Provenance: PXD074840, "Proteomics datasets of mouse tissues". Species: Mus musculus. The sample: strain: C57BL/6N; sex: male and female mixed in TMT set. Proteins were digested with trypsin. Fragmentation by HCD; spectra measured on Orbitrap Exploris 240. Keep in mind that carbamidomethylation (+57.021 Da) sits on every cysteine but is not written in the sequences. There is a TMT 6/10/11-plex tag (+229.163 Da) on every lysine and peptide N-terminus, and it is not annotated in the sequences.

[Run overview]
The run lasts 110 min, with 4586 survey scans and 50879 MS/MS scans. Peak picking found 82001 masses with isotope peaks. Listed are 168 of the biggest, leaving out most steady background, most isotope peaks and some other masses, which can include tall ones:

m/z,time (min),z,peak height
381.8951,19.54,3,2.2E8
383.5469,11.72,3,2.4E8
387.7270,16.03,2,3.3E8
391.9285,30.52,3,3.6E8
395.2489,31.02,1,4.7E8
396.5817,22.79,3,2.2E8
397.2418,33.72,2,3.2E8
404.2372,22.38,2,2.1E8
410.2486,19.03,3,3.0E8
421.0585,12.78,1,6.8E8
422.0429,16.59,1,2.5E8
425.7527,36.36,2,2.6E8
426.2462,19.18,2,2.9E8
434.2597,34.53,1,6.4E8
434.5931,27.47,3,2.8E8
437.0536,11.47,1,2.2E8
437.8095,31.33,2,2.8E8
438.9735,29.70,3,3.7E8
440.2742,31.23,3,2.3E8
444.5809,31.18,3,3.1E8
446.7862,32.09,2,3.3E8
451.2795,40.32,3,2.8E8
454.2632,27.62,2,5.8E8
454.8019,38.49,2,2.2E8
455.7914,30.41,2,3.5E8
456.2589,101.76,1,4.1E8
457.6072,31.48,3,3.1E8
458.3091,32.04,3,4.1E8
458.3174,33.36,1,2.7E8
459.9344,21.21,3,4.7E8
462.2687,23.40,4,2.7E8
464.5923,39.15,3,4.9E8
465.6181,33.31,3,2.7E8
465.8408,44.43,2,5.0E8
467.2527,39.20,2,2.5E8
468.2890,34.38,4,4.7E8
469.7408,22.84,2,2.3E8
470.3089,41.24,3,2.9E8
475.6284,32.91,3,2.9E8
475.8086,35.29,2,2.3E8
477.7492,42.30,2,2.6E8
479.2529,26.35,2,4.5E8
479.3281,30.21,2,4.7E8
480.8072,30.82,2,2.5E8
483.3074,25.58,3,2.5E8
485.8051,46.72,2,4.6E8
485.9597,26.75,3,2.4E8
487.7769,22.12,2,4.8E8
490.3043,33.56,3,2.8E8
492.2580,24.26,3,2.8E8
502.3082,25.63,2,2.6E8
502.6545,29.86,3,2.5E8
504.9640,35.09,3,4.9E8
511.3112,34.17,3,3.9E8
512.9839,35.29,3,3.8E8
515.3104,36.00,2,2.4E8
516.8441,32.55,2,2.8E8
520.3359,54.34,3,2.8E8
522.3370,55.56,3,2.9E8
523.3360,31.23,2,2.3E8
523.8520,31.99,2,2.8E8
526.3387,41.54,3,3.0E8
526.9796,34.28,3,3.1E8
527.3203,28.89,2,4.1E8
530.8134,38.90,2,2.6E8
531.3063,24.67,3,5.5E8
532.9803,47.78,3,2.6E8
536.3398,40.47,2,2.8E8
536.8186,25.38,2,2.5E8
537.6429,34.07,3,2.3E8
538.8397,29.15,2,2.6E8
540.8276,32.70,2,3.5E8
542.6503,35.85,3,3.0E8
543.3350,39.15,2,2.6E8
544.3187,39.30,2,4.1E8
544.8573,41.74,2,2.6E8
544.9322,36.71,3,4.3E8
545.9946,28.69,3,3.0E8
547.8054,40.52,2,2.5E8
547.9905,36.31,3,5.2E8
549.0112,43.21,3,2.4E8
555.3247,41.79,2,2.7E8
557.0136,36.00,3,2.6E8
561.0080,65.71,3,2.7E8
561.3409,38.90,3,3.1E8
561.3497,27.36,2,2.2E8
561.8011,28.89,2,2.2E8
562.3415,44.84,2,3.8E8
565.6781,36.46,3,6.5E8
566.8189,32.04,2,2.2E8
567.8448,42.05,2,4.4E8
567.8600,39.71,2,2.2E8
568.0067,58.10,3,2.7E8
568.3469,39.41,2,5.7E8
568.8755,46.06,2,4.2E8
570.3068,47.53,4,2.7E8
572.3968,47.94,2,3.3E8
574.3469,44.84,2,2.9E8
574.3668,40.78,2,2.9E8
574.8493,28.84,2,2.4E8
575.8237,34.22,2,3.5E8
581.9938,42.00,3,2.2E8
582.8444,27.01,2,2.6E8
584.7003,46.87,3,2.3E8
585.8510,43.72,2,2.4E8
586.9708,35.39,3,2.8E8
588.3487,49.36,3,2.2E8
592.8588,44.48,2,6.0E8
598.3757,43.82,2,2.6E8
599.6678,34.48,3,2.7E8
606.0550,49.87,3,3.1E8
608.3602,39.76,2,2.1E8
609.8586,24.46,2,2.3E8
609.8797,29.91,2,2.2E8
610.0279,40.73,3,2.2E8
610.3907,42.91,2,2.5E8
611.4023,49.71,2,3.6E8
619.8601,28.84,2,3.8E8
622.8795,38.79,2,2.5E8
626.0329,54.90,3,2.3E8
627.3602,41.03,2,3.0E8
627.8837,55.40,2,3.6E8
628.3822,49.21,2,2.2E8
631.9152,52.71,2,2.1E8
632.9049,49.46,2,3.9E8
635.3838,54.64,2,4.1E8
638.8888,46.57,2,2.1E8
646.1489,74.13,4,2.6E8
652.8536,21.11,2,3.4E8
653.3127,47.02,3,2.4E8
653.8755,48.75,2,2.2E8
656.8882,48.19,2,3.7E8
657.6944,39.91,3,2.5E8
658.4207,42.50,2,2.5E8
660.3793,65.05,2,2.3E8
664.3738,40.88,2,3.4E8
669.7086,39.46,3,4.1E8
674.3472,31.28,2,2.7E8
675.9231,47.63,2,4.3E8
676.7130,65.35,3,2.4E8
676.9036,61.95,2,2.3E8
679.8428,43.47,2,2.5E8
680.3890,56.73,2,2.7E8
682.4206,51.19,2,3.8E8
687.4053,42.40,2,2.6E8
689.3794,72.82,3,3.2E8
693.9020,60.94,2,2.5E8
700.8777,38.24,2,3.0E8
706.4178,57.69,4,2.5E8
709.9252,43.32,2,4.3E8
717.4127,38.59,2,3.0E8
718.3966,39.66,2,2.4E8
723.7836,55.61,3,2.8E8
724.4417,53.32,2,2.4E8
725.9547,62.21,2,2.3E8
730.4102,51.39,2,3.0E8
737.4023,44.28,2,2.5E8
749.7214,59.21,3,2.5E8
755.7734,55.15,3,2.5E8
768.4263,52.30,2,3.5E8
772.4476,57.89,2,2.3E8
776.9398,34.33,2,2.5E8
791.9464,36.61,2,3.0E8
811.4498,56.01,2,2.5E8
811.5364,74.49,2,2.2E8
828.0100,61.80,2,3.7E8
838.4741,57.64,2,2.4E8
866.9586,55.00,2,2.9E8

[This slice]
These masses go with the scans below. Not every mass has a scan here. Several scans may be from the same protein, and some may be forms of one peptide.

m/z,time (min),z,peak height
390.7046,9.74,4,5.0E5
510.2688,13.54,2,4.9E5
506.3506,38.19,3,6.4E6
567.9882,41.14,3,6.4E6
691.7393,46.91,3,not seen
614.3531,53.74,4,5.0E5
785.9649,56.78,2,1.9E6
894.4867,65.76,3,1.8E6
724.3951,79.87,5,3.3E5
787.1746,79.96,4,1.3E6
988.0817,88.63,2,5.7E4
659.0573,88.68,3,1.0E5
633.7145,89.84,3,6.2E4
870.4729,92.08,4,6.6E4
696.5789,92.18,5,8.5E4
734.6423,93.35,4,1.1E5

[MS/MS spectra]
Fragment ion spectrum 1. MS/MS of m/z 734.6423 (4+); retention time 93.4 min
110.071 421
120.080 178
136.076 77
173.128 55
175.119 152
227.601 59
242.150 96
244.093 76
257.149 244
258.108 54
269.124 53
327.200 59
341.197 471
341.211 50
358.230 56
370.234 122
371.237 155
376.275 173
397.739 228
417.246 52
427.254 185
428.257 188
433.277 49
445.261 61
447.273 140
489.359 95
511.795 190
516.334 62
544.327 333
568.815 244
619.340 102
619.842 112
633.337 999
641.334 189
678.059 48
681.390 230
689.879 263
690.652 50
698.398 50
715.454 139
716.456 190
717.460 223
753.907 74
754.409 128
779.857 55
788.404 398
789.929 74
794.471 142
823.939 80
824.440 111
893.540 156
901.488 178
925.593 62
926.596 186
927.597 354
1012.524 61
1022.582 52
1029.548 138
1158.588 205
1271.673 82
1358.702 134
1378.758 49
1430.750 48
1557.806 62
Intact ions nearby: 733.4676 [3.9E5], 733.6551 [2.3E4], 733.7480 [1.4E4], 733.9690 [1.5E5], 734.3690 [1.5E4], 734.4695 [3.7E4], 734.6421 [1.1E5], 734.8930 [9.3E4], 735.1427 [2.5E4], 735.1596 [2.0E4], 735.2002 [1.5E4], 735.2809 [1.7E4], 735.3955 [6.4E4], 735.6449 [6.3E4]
Ion assignments:
* 175.119 = y1 +R
* 417.246 = y3 +LE
* 641.334 = y5 +SH
* 788.404 = y6 +F
* 901.488 = y7 +I
* 1029.548 = y8 +Q
* 1158.588 = y9 +E
* 1271.673 = y10 +I
* 1358.702 = y11 +S
* 1557.806 = y13 +QA
* 358.230 = b1 +Q
* 445.261 = b2 +S
* 544.327 = b3 +V
* 681.390 = b4 +H
* 341.197 = b4^2
* 794.471 = b5 +L
* 397.739 = b5^2
* 893.540 = b6 +V
* 447.273 = b6^2
* 1022.582 = b7 +E
* 511.795 = b7^2
* 568.815 = b8^2 +N
* 633.337 = b9^2 +E
* 1378.758 = b10 +I
* 689.879 = b10^2
* 753.907 = b11^2 +Q
* 1012.524 = y8-17
* 427.254 = b2-18
* 823.939 = b13-18^2
* 516.334 = a3
* 242.150 = int(IQ)
* 244.093 = int(EN)
* 258.108 = int(EQ)
* 110.071 = imm(H)
* 120.080 = imm(F)
* 754.409 = b11^2 isotope
* 824.440 = b13-18^2 isotope
Top hit: QSVHLVENEIQASIEQIFSHLER
P(correct): 99%
Alternative assignments: nothing close
From: Golgi SNAP receptor complex member 2 (Gosr2, O35166)

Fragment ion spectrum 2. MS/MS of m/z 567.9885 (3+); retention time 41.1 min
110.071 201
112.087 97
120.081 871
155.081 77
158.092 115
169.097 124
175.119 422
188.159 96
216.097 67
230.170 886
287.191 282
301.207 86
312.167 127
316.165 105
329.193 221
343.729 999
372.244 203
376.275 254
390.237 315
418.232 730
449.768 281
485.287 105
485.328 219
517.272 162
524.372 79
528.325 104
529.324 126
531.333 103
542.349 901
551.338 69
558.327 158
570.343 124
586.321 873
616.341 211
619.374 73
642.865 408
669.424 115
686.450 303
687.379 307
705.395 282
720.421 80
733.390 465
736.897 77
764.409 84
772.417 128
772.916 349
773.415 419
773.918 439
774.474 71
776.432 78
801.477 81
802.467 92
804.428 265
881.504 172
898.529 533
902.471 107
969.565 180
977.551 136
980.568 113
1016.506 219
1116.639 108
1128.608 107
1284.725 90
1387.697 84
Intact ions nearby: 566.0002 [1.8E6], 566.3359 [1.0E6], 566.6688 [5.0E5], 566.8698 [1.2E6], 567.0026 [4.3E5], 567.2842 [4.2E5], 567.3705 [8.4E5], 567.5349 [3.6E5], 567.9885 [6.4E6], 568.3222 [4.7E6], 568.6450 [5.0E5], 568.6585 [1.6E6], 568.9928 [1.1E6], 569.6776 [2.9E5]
Ion assignments:
* 175.119 = y1 +R
* 329.193 = y3 +PG
* 686.450 = y4 +K
* 343.729 = y4^2
* 801.477 = y5 +D
* 898.529 = y6 +P
* 449.768 = y6^2
* 969.565 = y7 +A
* 485.287 = y7^2
* 1116.639 = y8 +F
* 1284.725 = y10 +PA
* 642.865 = y10^2
* 287.191 = b1 +G
* 418.232 = b2 +M
* 586.321 = b4 +PA
* 733.390 = b5 +F
* 804.428 = b6 +A
* 1016.506 = b8 +PD
* 687.379 = b9^2 +K
* 158.092 = y1-17
* 312.167 = y3-17
* 669.424 = y4-17
* 881.504 = y6-17
* 390.237 = a2
* 558.327 = a4
* 705.395 = a5
* 776.432 = a6
* 155.081 = int(PG)
* 169.097 = int(PA)
* 316.165 = int(PAF)
* 570.343 = int(PDK)
* 112.087 = imm(R-17)
* 120.081 = imm(F)
* 230.170 = tag ion
Top hit: GMPAFAPDKPGR
P(correct): 99%
Alternative assignments: nothing close
From: Serum paraoxonase/lactonase 3 (Pon3, Q62087)

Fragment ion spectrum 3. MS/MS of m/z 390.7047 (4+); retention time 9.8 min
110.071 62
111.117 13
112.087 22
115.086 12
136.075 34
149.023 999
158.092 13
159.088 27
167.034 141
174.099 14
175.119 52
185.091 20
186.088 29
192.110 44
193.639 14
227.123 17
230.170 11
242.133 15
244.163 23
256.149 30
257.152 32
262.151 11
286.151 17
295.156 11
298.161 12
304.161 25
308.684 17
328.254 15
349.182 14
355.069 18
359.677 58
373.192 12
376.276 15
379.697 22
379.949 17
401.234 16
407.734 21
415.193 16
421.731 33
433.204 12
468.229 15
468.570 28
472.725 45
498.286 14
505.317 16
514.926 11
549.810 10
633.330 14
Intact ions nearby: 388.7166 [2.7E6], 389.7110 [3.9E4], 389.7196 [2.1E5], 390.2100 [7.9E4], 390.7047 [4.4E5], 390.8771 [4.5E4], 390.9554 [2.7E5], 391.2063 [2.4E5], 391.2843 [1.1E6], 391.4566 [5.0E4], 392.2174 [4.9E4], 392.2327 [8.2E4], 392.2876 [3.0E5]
Ion assignments:
* 175.119 = y1 +R
* 304.161 = y2 +E
* 433.204 = y3 +E
* 295.156 = y4^2 +R
* 359.677 = y5^2 +E
* 472.725 = y7^2 +PE
* 193.639 = b1^2 +R
* 308.684 = b3^2 +ET
* 421.731 = b5^2 +PE
* 158.092 = y1-17
* 286.151 = y2-18
* 415.193 = y3-18
* 498.286 = b2-17
* 112.087 = imm(R-17)
* 230.170 = tag ion
Top hit: RETPEEREER
P(correct): 99%
Alternative assignments: nothing close
From: Gag-Pol polyprotein (gag-pro-pol, G4V4Z1)

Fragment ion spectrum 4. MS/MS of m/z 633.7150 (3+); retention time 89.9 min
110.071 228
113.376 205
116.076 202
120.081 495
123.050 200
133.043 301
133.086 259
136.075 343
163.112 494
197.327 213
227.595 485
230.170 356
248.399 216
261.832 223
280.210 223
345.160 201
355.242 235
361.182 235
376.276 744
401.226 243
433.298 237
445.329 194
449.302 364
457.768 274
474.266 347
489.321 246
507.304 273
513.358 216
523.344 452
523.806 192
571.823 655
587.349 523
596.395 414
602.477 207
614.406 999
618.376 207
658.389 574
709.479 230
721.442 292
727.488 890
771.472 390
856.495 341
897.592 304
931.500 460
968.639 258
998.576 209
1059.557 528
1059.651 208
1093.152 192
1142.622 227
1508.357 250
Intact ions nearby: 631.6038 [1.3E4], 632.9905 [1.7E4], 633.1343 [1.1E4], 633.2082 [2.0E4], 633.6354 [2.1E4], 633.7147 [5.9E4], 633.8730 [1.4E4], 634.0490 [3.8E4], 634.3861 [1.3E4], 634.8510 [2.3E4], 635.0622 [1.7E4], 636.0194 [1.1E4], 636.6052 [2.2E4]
Ion assignments:
* 361.182 = y3 +GER
* 474.266 = y4 +I
* 587.349 = y5 +L
* 658.389 = y6 +A
* 771.472 = y7 +L
* 931.500 = y8 +C
* 1059.557 = y10 +GA
* 513.358 = b3 +VAL
* 614.406 = b4 +T
* 727.488 = b5 +L
* 897.592 = b7 +LG
* 968.639 = b8 +A
* 596.395 = b4-18
* 709.479 = b5-18
* 345.160 = int(ACL)
* 133.043 = imm(C(cam))
* 230.170 = tag ion
Top hit: VALTLLGACLALIGER
P(correct): 99%
Alternative assignments: nothing close
From: Serum paraoxonase/lactonase 3 (Pon3, Q62087)

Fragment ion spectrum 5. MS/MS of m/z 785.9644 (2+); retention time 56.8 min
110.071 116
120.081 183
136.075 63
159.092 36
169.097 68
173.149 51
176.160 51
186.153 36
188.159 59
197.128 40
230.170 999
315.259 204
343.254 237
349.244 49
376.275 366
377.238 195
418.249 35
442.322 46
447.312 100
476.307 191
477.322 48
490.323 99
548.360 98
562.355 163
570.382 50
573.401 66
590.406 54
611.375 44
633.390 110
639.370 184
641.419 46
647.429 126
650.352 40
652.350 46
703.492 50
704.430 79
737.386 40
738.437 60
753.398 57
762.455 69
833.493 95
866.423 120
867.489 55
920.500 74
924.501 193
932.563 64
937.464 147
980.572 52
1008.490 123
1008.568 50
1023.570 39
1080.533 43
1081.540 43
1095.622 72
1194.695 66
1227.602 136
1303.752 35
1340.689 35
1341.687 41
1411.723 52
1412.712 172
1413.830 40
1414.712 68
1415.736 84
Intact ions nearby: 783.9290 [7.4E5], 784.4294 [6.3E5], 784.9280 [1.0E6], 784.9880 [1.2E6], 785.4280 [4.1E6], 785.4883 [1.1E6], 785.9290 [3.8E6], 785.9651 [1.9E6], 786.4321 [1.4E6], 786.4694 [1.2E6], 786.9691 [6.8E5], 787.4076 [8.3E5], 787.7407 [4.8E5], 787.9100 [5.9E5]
Ion assignments:
* 376.275 = y1 +K
* 447.312 = y2 +A
* 548.360 = y3 +T
* 647.429 = y4 +V
* 762.455 = y5 +D
* 833.493 = y6 +A
* 932.563 = y7 +V
* 1095.622 = y8 +Y
* 1194.695 = y9 +V
* 377.238 = b1 +F
* 476.307 = b2 +V
* 639.370 = b3 +Y
* 738.437 = b4 +V
* 924.501 = b6 +AD
* 1023.570 = b7 +V
* 349.244 = a1
* 611.375 = a3
* 120.081 = imm(F)
* 136.075 = imm(Y)
* 230.170 = tag ion
Top hit: FVYVADVTAK
P(correct): 99%
Alternative assignments: nothing close
From: Serum paraoxonase/lactonase 3 (Pon3, Q62087)
Further peaks fit a co-eluting peptide: IFCSEAAWK (2+), giving b2 490.323, y2 562.355, y3 633.390, b3 650.352, y4 704.430, b4 737.386, b5 866.423, y6 920.500, b6 937.464, y7 1080.533, y8 1227.602

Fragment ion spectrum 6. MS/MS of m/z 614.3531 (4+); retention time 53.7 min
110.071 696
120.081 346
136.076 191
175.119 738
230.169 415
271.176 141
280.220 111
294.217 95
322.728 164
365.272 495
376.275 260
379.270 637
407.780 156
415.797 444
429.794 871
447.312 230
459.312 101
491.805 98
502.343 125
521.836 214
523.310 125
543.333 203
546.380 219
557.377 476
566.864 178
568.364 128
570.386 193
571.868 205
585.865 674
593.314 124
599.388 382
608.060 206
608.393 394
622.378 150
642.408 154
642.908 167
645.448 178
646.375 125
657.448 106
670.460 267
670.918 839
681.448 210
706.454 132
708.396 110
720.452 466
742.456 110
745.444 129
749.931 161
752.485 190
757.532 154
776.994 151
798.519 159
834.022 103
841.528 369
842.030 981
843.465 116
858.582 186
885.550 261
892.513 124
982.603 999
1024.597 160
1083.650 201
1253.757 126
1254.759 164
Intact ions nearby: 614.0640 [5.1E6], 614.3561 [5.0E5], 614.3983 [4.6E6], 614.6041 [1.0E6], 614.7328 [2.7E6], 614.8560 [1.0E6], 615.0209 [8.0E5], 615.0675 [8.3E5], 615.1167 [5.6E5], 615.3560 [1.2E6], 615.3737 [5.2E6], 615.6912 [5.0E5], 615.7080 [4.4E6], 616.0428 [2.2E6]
Ion assignments:
* 376.275 = y1 +K
* 447.312 = y2 +A
* 546.380 = y3 +V
* 645.448 = y4 +V
* 646.375 = b4
* 745.444 = b5 +V
* 892.513 = b6 +F
* 708.396 = b11^2
* 593.314 = b9-18^2
* 110.071 = imm(H)
* 120.081 = imm(F)
* 230.169 = tag ion
Top hit: AFPTVFHSSLVQHEVVAK
P(correct): 90%
Alternative assignments: nothing close
From: N-fatty-acyl-amino acid synthase/hydrolase PM20D1 (Pm20d1, Q8C165)

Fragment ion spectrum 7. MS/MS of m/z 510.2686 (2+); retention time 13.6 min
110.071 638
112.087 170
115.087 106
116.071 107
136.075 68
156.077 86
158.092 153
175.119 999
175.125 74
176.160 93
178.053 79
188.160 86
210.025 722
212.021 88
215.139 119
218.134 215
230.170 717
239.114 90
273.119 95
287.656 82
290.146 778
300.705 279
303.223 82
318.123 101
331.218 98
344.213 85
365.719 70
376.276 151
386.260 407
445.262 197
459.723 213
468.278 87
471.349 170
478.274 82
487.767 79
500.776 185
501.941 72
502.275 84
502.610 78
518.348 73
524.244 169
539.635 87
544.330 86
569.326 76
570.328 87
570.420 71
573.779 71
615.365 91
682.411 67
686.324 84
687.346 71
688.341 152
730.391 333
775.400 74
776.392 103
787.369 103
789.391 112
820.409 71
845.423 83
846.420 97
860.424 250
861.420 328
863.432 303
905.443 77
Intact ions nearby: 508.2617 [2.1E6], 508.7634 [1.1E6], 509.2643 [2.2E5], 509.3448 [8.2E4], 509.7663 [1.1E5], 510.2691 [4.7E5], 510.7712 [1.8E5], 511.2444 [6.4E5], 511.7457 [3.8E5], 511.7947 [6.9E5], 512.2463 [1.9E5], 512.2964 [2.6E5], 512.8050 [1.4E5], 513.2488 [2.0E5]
Ion assignments:
* 175.119 = y1 +R
* 290.146 = y2 +D
* 344.213 = b1 +N
* 445.262 = b2 +T
* 544.330 = b3 +V
* 615.365 = b4 +A
* 730.391 = b5 +D
* 845.423 = b6 +D
* 158.092 = y1-17
* 273.119 = y2-17
* 112.087 = imm(R-17)
* 230.170 = tag ion
Top hit: NTVADDR
P(correct): 98%
Alternative assignments: nothing close
From: N-fatty-acyl-amino acid synthase/hydrolase PM20D1 (Pm20d1, Q8C165)

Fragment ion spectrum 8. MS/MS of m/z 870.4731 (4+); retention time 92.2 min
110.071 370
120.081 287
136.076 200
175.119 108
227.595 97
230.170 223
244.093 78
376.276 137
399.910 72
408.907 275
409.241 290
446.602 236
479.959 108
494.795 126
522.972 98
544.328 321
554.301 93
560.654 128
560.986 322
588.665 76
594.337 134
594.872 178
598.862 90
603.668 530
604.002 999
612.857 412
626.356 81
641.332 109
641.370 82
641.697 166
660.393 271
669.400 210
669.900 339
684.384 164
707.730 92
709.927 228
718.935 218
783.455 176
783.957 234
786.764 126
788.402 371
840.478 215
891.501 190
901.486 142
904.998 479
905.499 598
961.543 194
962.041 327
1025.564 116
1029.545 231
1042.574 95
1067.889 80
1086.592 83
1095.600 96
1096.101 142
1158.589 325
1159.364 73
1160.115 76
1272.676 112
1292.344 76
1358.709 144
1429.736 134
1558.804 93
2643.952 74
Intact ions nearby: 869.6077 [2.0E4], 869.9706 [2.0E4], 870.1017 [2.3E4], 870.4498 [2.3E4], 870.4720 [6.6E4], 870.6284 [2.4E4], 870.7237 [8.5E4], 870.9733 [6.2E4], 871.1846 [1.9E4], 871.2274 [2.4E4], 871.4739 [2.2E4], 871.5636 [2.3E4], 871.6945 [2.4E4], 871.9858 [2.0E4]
Against scan 1, this peptide measures about 543.32 Da heavier. Recurring here: scan 1's y1, y5, y6, y7, y8, y9 and y11. Shifted by that mass, divided by the ion's charge: scan 1's b4^2 to 612.857 (b7^2 here), b5^2 to 669.400 (b8^2 here), b6^2 to 718.935 (b9^2 here), b7^2 to 783.455 (b10^2 here), b8^2 to 840.478 (b11^2 here).
Ion assignments:
* 175.119 = y1 +R
* 554.301 = y4 +HLE
* 641.332 = y5 +S
* 788.402 = y6 +F
* 901.486 = y7 +I
* 1029.545 = y8 +Q
* 1158.589 = y9 +E
* 1358.709 = y11 +SI
* 1429.736 = y12 +A
* 494.795 = b5^2
* 544.328 = b6^2 +V
* 612.857 = b7^2 +H
* 408.907 = b7^3
* 669.400 = b8^2 +L
* 446.602 = b8^3
* 718.935 = b9^2 +V
* 783.455 = b10^2 +E
* 840.478 = b11^2 +N
* 560.654 = b11^3
* 904.998 = b12^2 +E
* 603.668 = b12^3
* 961.543 = b13^2 +I
* 1025.564 = b14^2 +Q
* 707.730 = b15^3 +A
* 660.393 = b8-18^2
* 709.927 = b9-18^2
* 1095.600 = b16-18^2
* 244.093 = int(EN)
* 110.071 = imm(H)
* 120.081 = imm(F)
* 230.170 = tag ion
* 409.241 = b7^3 isotope
* 604.002 = b12^3 isotope
* 669.900 = b8^2 isotope
* 783.957 = b10^2 isotope
* 905.499 = b12^2 isotope
* 962.041 = b13^2 isotope
* 1096.101 = b16-18^2 isotope
Top hit: ADKQSVHLVENEIQASIEQIFSHLER
P(correct): 99%
Alternative assignments: nothing close
From: Golgi SNAP receptor complex member 2 (Gosr2, O35166)

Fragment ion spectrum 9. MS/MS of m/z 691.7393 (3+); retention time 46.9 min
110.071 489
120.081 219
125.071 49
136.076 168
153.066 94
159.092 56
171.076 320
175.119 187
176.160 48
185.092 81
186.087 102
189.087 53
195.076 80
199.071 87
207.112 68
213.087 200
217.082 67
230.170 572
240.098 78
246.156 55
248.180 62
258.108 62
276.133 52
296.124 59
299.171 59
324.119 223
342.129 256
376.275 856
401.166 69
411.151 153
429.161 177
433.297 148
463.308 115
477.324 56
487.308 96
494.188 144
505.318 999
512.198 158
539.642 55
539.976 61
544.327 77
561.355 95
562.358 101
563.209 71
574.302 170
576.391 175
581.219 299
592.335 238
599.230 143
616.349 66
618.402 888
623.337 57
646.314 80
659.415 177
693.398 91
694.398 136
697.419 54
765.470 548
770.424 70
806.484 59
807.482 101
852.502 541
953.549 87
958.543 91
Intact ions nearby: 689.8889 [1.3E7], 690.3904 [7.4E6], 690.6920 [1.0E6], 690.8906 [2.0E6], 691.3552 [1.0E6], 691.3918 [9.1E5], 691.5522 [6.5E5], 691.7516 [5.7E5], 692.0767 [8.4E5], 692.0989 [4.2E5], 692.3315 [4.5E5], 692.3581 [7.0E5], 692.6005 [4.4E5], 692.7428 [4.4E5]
Ion assignments: no ion series assigned
Top hit: no confident match

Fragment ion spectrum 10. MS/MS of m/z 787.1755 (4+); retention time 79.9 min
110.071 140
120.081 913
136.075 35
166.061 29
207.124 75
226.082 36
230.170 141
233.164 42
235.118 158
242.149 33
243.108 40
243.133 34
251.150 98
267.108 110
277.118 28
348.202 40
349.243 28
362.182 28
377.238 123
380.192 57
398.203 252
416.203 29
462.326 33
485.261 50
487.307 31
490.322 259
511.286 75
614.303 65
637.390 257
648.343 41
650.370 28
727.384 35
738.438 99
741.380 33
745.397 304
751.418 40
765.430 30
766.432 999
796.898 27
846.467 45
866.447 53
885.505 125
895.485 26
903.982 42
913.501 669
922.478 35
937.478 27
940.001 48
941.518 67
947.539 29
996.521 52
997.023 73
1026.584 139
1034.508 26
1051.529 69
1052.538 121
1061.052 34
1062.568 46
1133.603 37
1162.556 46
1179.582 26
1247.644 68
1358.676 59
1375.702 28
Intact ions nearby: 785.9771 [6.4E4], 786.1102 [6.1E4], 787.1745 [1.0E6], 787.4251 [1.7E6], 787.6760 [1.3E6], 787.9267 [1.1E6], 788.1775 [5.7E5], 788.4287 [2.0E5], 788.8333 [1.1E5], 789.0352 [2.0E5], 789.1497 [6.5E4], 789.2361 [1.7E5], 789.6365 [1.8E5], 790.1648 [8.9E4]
Ion assignments:
* 398.203 = y3 +HEL
* 511.286 = y4 +L
* 648.343 = y5 +H
* 745.397 = y6 +P
* 941.518 = y8 +PV
* 846.467 = y12^2
* 903.982 = y13^2 +D
* 996.521 = y15^2 +NA
* 377.238 = b1 +F
* 490.322 = b2 +I
* 637.390 = b3 +F
* 766.432 = b4 +E
* 913.501 = b5 +F
* 1026.584 = b6 +I
* 243.133 = y2-18
* 380.192 = y3-18
* 727.384 = y6-18
* 895.485 = b5-18
* 349.243 = a1
* 462.326 = a2
* 738.438 = a4
* 885.505 = a5
* 207.124 = int(PH-28)
* 235.118 = int(PH)
* 242.149 = int(IQ)
* 243.108 = int(QN)
* 251.150 = int(HL)
* 267.108 = int(HE)
* 277.118 = int(FE)
* 348.202 = int(PHL)
* 485.261 = int(PHLH)
* 487.307 = int(KE)
* 614.303 = int(PHLHE)
* 650.370 = int(YKE)
* 751.418 = int(TYKE)
* 110.071 = imm(H)
* 120.081 = imm(F)
* 136.075 = imm(Y)
* 230.170 = tag ion
* 997.023 = y15^2 isotope
Top hit: FIFEFIQNADTYKEPVPHLHEL
P(correct): 99%
Alternative assignments: nothing close
From: N-fatty-acyl-amino acid synthase/hydrolase PM20D1 (Pm20d1, Q8C165)

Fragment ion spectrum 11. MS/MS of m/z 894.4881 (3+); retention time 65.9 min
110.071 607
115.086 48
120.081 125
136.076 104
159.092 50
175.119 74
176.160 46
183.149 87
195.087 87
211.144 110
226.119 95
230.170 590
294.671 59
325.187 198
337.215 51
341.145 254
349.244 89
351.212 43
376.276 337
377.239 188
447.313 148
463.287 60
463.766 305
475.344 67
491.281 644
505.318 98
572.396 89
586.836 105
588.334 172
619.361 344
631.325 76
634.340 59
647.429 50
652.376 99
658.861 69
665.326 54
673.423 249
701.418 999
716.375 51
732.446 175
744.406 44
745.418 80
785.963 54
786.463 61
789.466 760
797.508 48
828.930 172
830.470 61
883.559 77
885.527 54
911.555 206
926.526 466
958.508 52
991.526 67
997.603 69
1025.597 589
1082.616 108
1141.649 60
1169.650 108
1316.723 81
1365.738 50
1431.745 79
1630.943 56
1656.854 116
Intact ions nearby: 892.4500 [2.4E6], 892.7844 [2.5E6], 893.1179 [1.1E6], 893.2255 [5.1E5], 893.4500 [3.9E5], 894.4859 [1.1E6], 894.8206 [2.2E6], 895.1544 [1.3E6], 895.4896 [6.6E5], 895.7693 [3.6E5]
Ion assignments:
* 376.276 = y1 +K
* 505.318 = y2 +E
* 619.361 = y3 +N
* 732.446 = y4 +I
* 789.466 = y5 +G
* 926.526 = y6 +H
* 463.766 = y6^2
* 1082.616 = y8 +GV
* 1169.650 = y9 +S
* 1316.723 = y10 +F
* 658.861 = y10^2
* 1431.745 = y11 +D
* 716.375 = y11^2
* 828.930 = y13^2 +PQ
* 377.239 = b1 +F
* 491.281 = b2 +N
* 588.334 = b3 +P
* 701.418 = b4 +L
* 911.555 = b6 +PL
* 1025.597 = b7 +N
* 1365.738 = b10 +PQD
* 1656.854 = b13 +FSG
* 349.244 = a1
* 463.287 = a2
* 673.423 = a4
* 883.559 = a6
* 997.603 = a7
* 183.149 = int(PL-28)
* 195.087 = int(HG)
* 211.144 = int(PL)
* 226.119 = int(PQ)
* 325.187 = int(NPL)
* 341.145 = int(PQD)
* 665.326 = int(PLNPQD)
* 110.071 = imm(H)
* 120.081 = imm(F)
* 230.170 = tag ion
Top hit: FNPLPLNPQDFSGVHGINEK
P(correct): 99%
Alternative assignments: nothing close
From: N-fatty-acyl-amino acid synthase/hydrolase PM20D1 (Pm20d1, Q8C165)

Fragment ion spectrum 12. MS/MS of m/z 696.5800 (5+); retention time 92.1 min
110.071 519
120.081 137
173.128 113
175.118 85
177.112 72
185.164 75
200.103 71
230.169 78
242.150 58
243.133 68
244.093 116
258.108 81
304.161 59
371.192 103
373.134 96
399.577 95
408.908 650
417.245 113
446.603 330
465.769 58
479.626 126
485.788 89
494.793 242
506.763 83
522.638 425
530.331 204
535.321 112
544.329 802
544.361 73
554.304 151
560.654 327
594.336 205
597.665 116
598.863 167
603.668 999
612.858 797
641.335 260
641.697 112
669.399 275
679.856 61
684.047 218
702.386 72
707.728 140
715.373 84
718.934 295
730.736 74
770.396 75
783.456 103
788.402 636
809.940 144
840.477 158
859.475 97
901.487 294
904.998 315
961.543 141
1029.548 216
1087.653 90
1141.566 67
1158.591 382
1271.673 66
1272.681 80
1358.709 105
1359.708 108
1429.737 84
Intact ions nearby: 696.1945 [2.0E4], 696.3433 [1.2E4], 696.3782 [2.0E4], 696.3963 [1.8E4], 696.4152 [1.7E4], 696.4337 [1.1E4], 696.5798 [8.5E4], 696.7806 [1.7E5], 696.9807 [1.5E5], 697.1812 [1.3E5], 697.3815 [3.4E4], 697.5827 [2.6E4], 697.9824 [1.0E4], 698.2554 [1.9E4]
Same neutral mass as scan 8, at another charge and at about the same time. Recurring here: that scan's y4, y5, y6, y7, y8, y9, y11 and y12.
Ion assignments:
* 175.118 = y1 +R
* 304.161 = y2 +E
* 417.245 = y3 +L
* 554.304 = y4 +H
* 641.335 = y5 +S
* 788.402 = y6 +F
* 901.487 = y7 +I
* 1029.548 = y8 +Q
* 1158.591 = y9 +E
* 1271.673 = y10 +I
* 1358.709 = y11 +S
* 679.856 = y11^2
* 1429.737 = y12 +A
* 715.373 = y12^2
* 494.793 = b5^2
* 1087.653 = b6 +V
* 544.329 = b6^2
* 612.858 = b7^2 +H
* 408.908 = b7^3
* 669.399 = b8^2 +L
* 446.603 = b8^3
* 718.934 = b9^2 +V
* 479.626 = b9^3
* 783.456 = b10^2 +E
* 522.638 = b10^3
* 840.477 = b11^2 +N
* 560.654 = b11^3
* 904.998 = b12^2 +E
* 603.668 = b12^3
* 961.543 = b13^2 +I
* 684.047 = b14^3 +Q
* 707.728 = b15^3 +A
* 770.396 = y6-18
* 506.763 = y8-17^2
* 1141.566 = y9-17
* 485.788 = b5-18^2
* 535.321 = b6-18^2
* 200.103 = int(QA)
* 242.150 = int(IQ)
* 243.133 = int(EI)
* 244.093 = int(EN)
* 258.108 = int(EQ)
* 371.192 = int(EIQ)
* 373.134 = int(ENE)
* 110.071 = imm(H)
* 120.081 = imm(F)
* 230.169 = tag ion
* 1272.681 = y10 isotope
* 1359.708 = y11 isotope
Top hit: ADKQSVHLVENEIQASIEQIFSHLER
P(correct): 99%
Alternative assignments: nothing close
From: Golgi SNAP receptor complex member 2 (Gosr2, O35166)

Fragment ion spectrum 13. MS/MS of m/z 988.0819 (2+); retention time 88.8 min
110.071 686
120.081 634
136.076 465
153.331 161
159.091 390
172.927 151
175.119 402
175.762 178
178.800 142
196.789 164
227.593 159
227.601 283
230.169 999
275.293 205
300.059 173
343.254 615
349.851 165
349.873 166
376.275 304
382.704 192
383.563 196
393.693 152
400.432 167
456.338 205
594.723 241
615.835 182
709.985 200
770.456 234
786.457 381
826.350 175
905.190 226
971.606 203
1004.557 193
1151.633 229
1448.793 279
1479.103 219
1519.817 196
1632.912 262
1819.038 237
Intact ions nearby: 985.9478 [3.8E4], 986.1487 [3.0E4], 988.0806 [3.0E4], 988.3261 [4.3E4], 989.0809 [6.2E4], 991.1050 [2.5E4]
Ion assignments:
* 175.119 = y1 +R
* 971.606 = y8
* 1448.793 = y12
* 1519.817 = y13 +A
* 1632.912 = y14 +L
* 343.254 = b1 +L
* 456.338 = b2 +L
* 770.456 = b5 +ANE
* 1004.557 = b7 +FS
* 1151.633 = b8 +F
* 120.081 = imm(F)
* 230.169 = tag ion
Top hit: LLANEFSFPINIVLR
P(correct): 99%
Alternative assignments: nothing close
From: N-fatty-acyl-amino acid synthase/hydrolase PM20D1 (Pm20d1, Q8C165)

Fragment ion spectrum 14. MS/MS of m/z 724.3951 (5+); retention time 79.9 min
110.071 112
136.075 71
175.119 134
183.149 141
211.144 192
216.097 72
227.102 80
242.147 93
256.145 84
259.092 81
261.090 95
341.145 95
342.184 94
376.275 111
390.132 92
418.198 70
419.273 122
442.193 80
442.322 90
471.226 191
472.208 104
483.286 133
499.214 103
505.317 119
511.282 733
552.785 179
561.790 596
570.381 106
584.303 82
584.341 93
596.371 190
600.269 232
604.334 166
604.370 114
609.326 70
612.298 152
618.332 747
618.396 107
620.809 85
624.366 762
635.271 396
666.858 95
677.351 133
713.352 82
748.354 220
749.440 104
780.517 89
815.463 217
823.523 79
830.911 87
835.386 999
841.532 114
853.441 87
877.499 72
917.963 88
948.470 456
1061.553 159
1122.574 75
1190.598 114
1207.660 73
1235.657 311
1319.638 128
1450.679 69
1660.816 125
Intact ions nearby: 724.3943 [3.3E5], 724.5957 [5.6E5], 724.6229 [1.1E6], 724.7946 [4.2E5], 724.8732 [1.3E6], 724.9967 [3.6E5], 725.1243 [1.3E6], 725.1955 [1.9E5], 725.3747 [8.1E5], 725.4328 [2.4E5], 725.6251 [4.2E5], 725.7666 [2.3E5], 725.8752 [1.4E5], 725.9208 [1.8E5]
Ion assignments:
* 376.275 = y1 +K
* 604.370 = y3 +PM
* 815.463 = y5 +PN
* 620.809 = y9^2
* 677.351 = y10^2 +L
* 442.322 = b2 +VI
* 570.381 = b3 +Q
* 841.532 = b6 +LGT
* 612.298 = y9-17^2
* 823.523 = b6-18
* 110.071 = imm(H)
Top hit: VIQLGTLVDNLTVDPATGDILAGCHPNPMK
P(correct): 90%
Alternative assignments: nothing close
From: Serum paraoxonase/lactonase 3 (Pon3, Q62087)
Further peaks fit a co-eluting peptide: GSHIPENTGIPLMEELISIYCHR (4+), giving y1 175.119, y3 472.208, b3 511.282, b4 624.366, y4 635.271, y5 748.354, y6 835.386, y7 948.470, y8 1061.553, b9 1122.574, y9 1190.598, b10 1235.657, y10 1319.638, y11 1450.679, y13 1660.816

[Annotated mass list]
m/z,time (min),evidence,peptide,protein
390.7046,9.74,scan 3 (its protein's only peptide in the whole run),RETPEEREER,gag-pro-pol (rests on one peptide)
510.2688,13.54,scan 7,NTVADDR,Pm20d1
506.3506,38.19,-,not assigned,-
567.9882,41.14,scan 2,GMPAFAPDKPGR,Pon3
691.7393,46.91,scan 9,not assigned,-
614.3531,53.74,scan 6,AFPTVFHSSLVQHEVVAK,Pm20d1
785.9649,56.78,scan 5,FVYVADVTAK,Pon3
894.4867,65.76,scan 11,FNPLPLNPQDFSGVHGINEK,Pm20d1
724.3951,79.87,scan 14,VIQLGTLVDNLTVDPATGDILAGCHPNPMK,Pon3
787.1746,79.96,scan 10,FIFEFIQNADTYKEPVPHLHEL,Pm20d1
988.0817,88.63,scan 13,LLANEFSFPINIVLR,Pm20d1
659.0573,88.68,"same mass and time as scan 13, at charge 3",LLANEFSFPINIVLR,Pm20d1
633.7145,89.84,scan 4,VALTLLGACLALIGER,Pon3
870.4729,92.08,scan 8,ADKQSVHLVENEIQASIEQIFSHLER,Gosr2
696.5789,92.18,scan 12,ADKQSVHLVENEIQASIEQIFSHLER,Gosr2
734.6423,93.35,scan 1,QSVHLVENEIQASIEQIFSHLER,Gosr2

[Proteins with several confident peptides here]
- Scans 1, 8 and 12: 2 peptides of Golgi SNAP receptor complex member 2 (Gosr2, O35166). These scans cover residues 25-50 of its 212 residues.
- Scans 2, 4, 5 and 14: 4 peptides of Serum paraoxonase/lactonase 3 (Pon3, Q62087). These scans cover residues 5-20, 73-84, 233-242 and 260-289 of its 354 residues.
- Scans 6, 7, 10, 11 and 13: 5 peptides of N-fatty-acyl-amino acid synthase/hydrolase PM20D1 (Pm20d1, Q8C165). These scans cover residues 86-103, 298-312, 380-386, 451-470 and 482-503 of its 503 residues.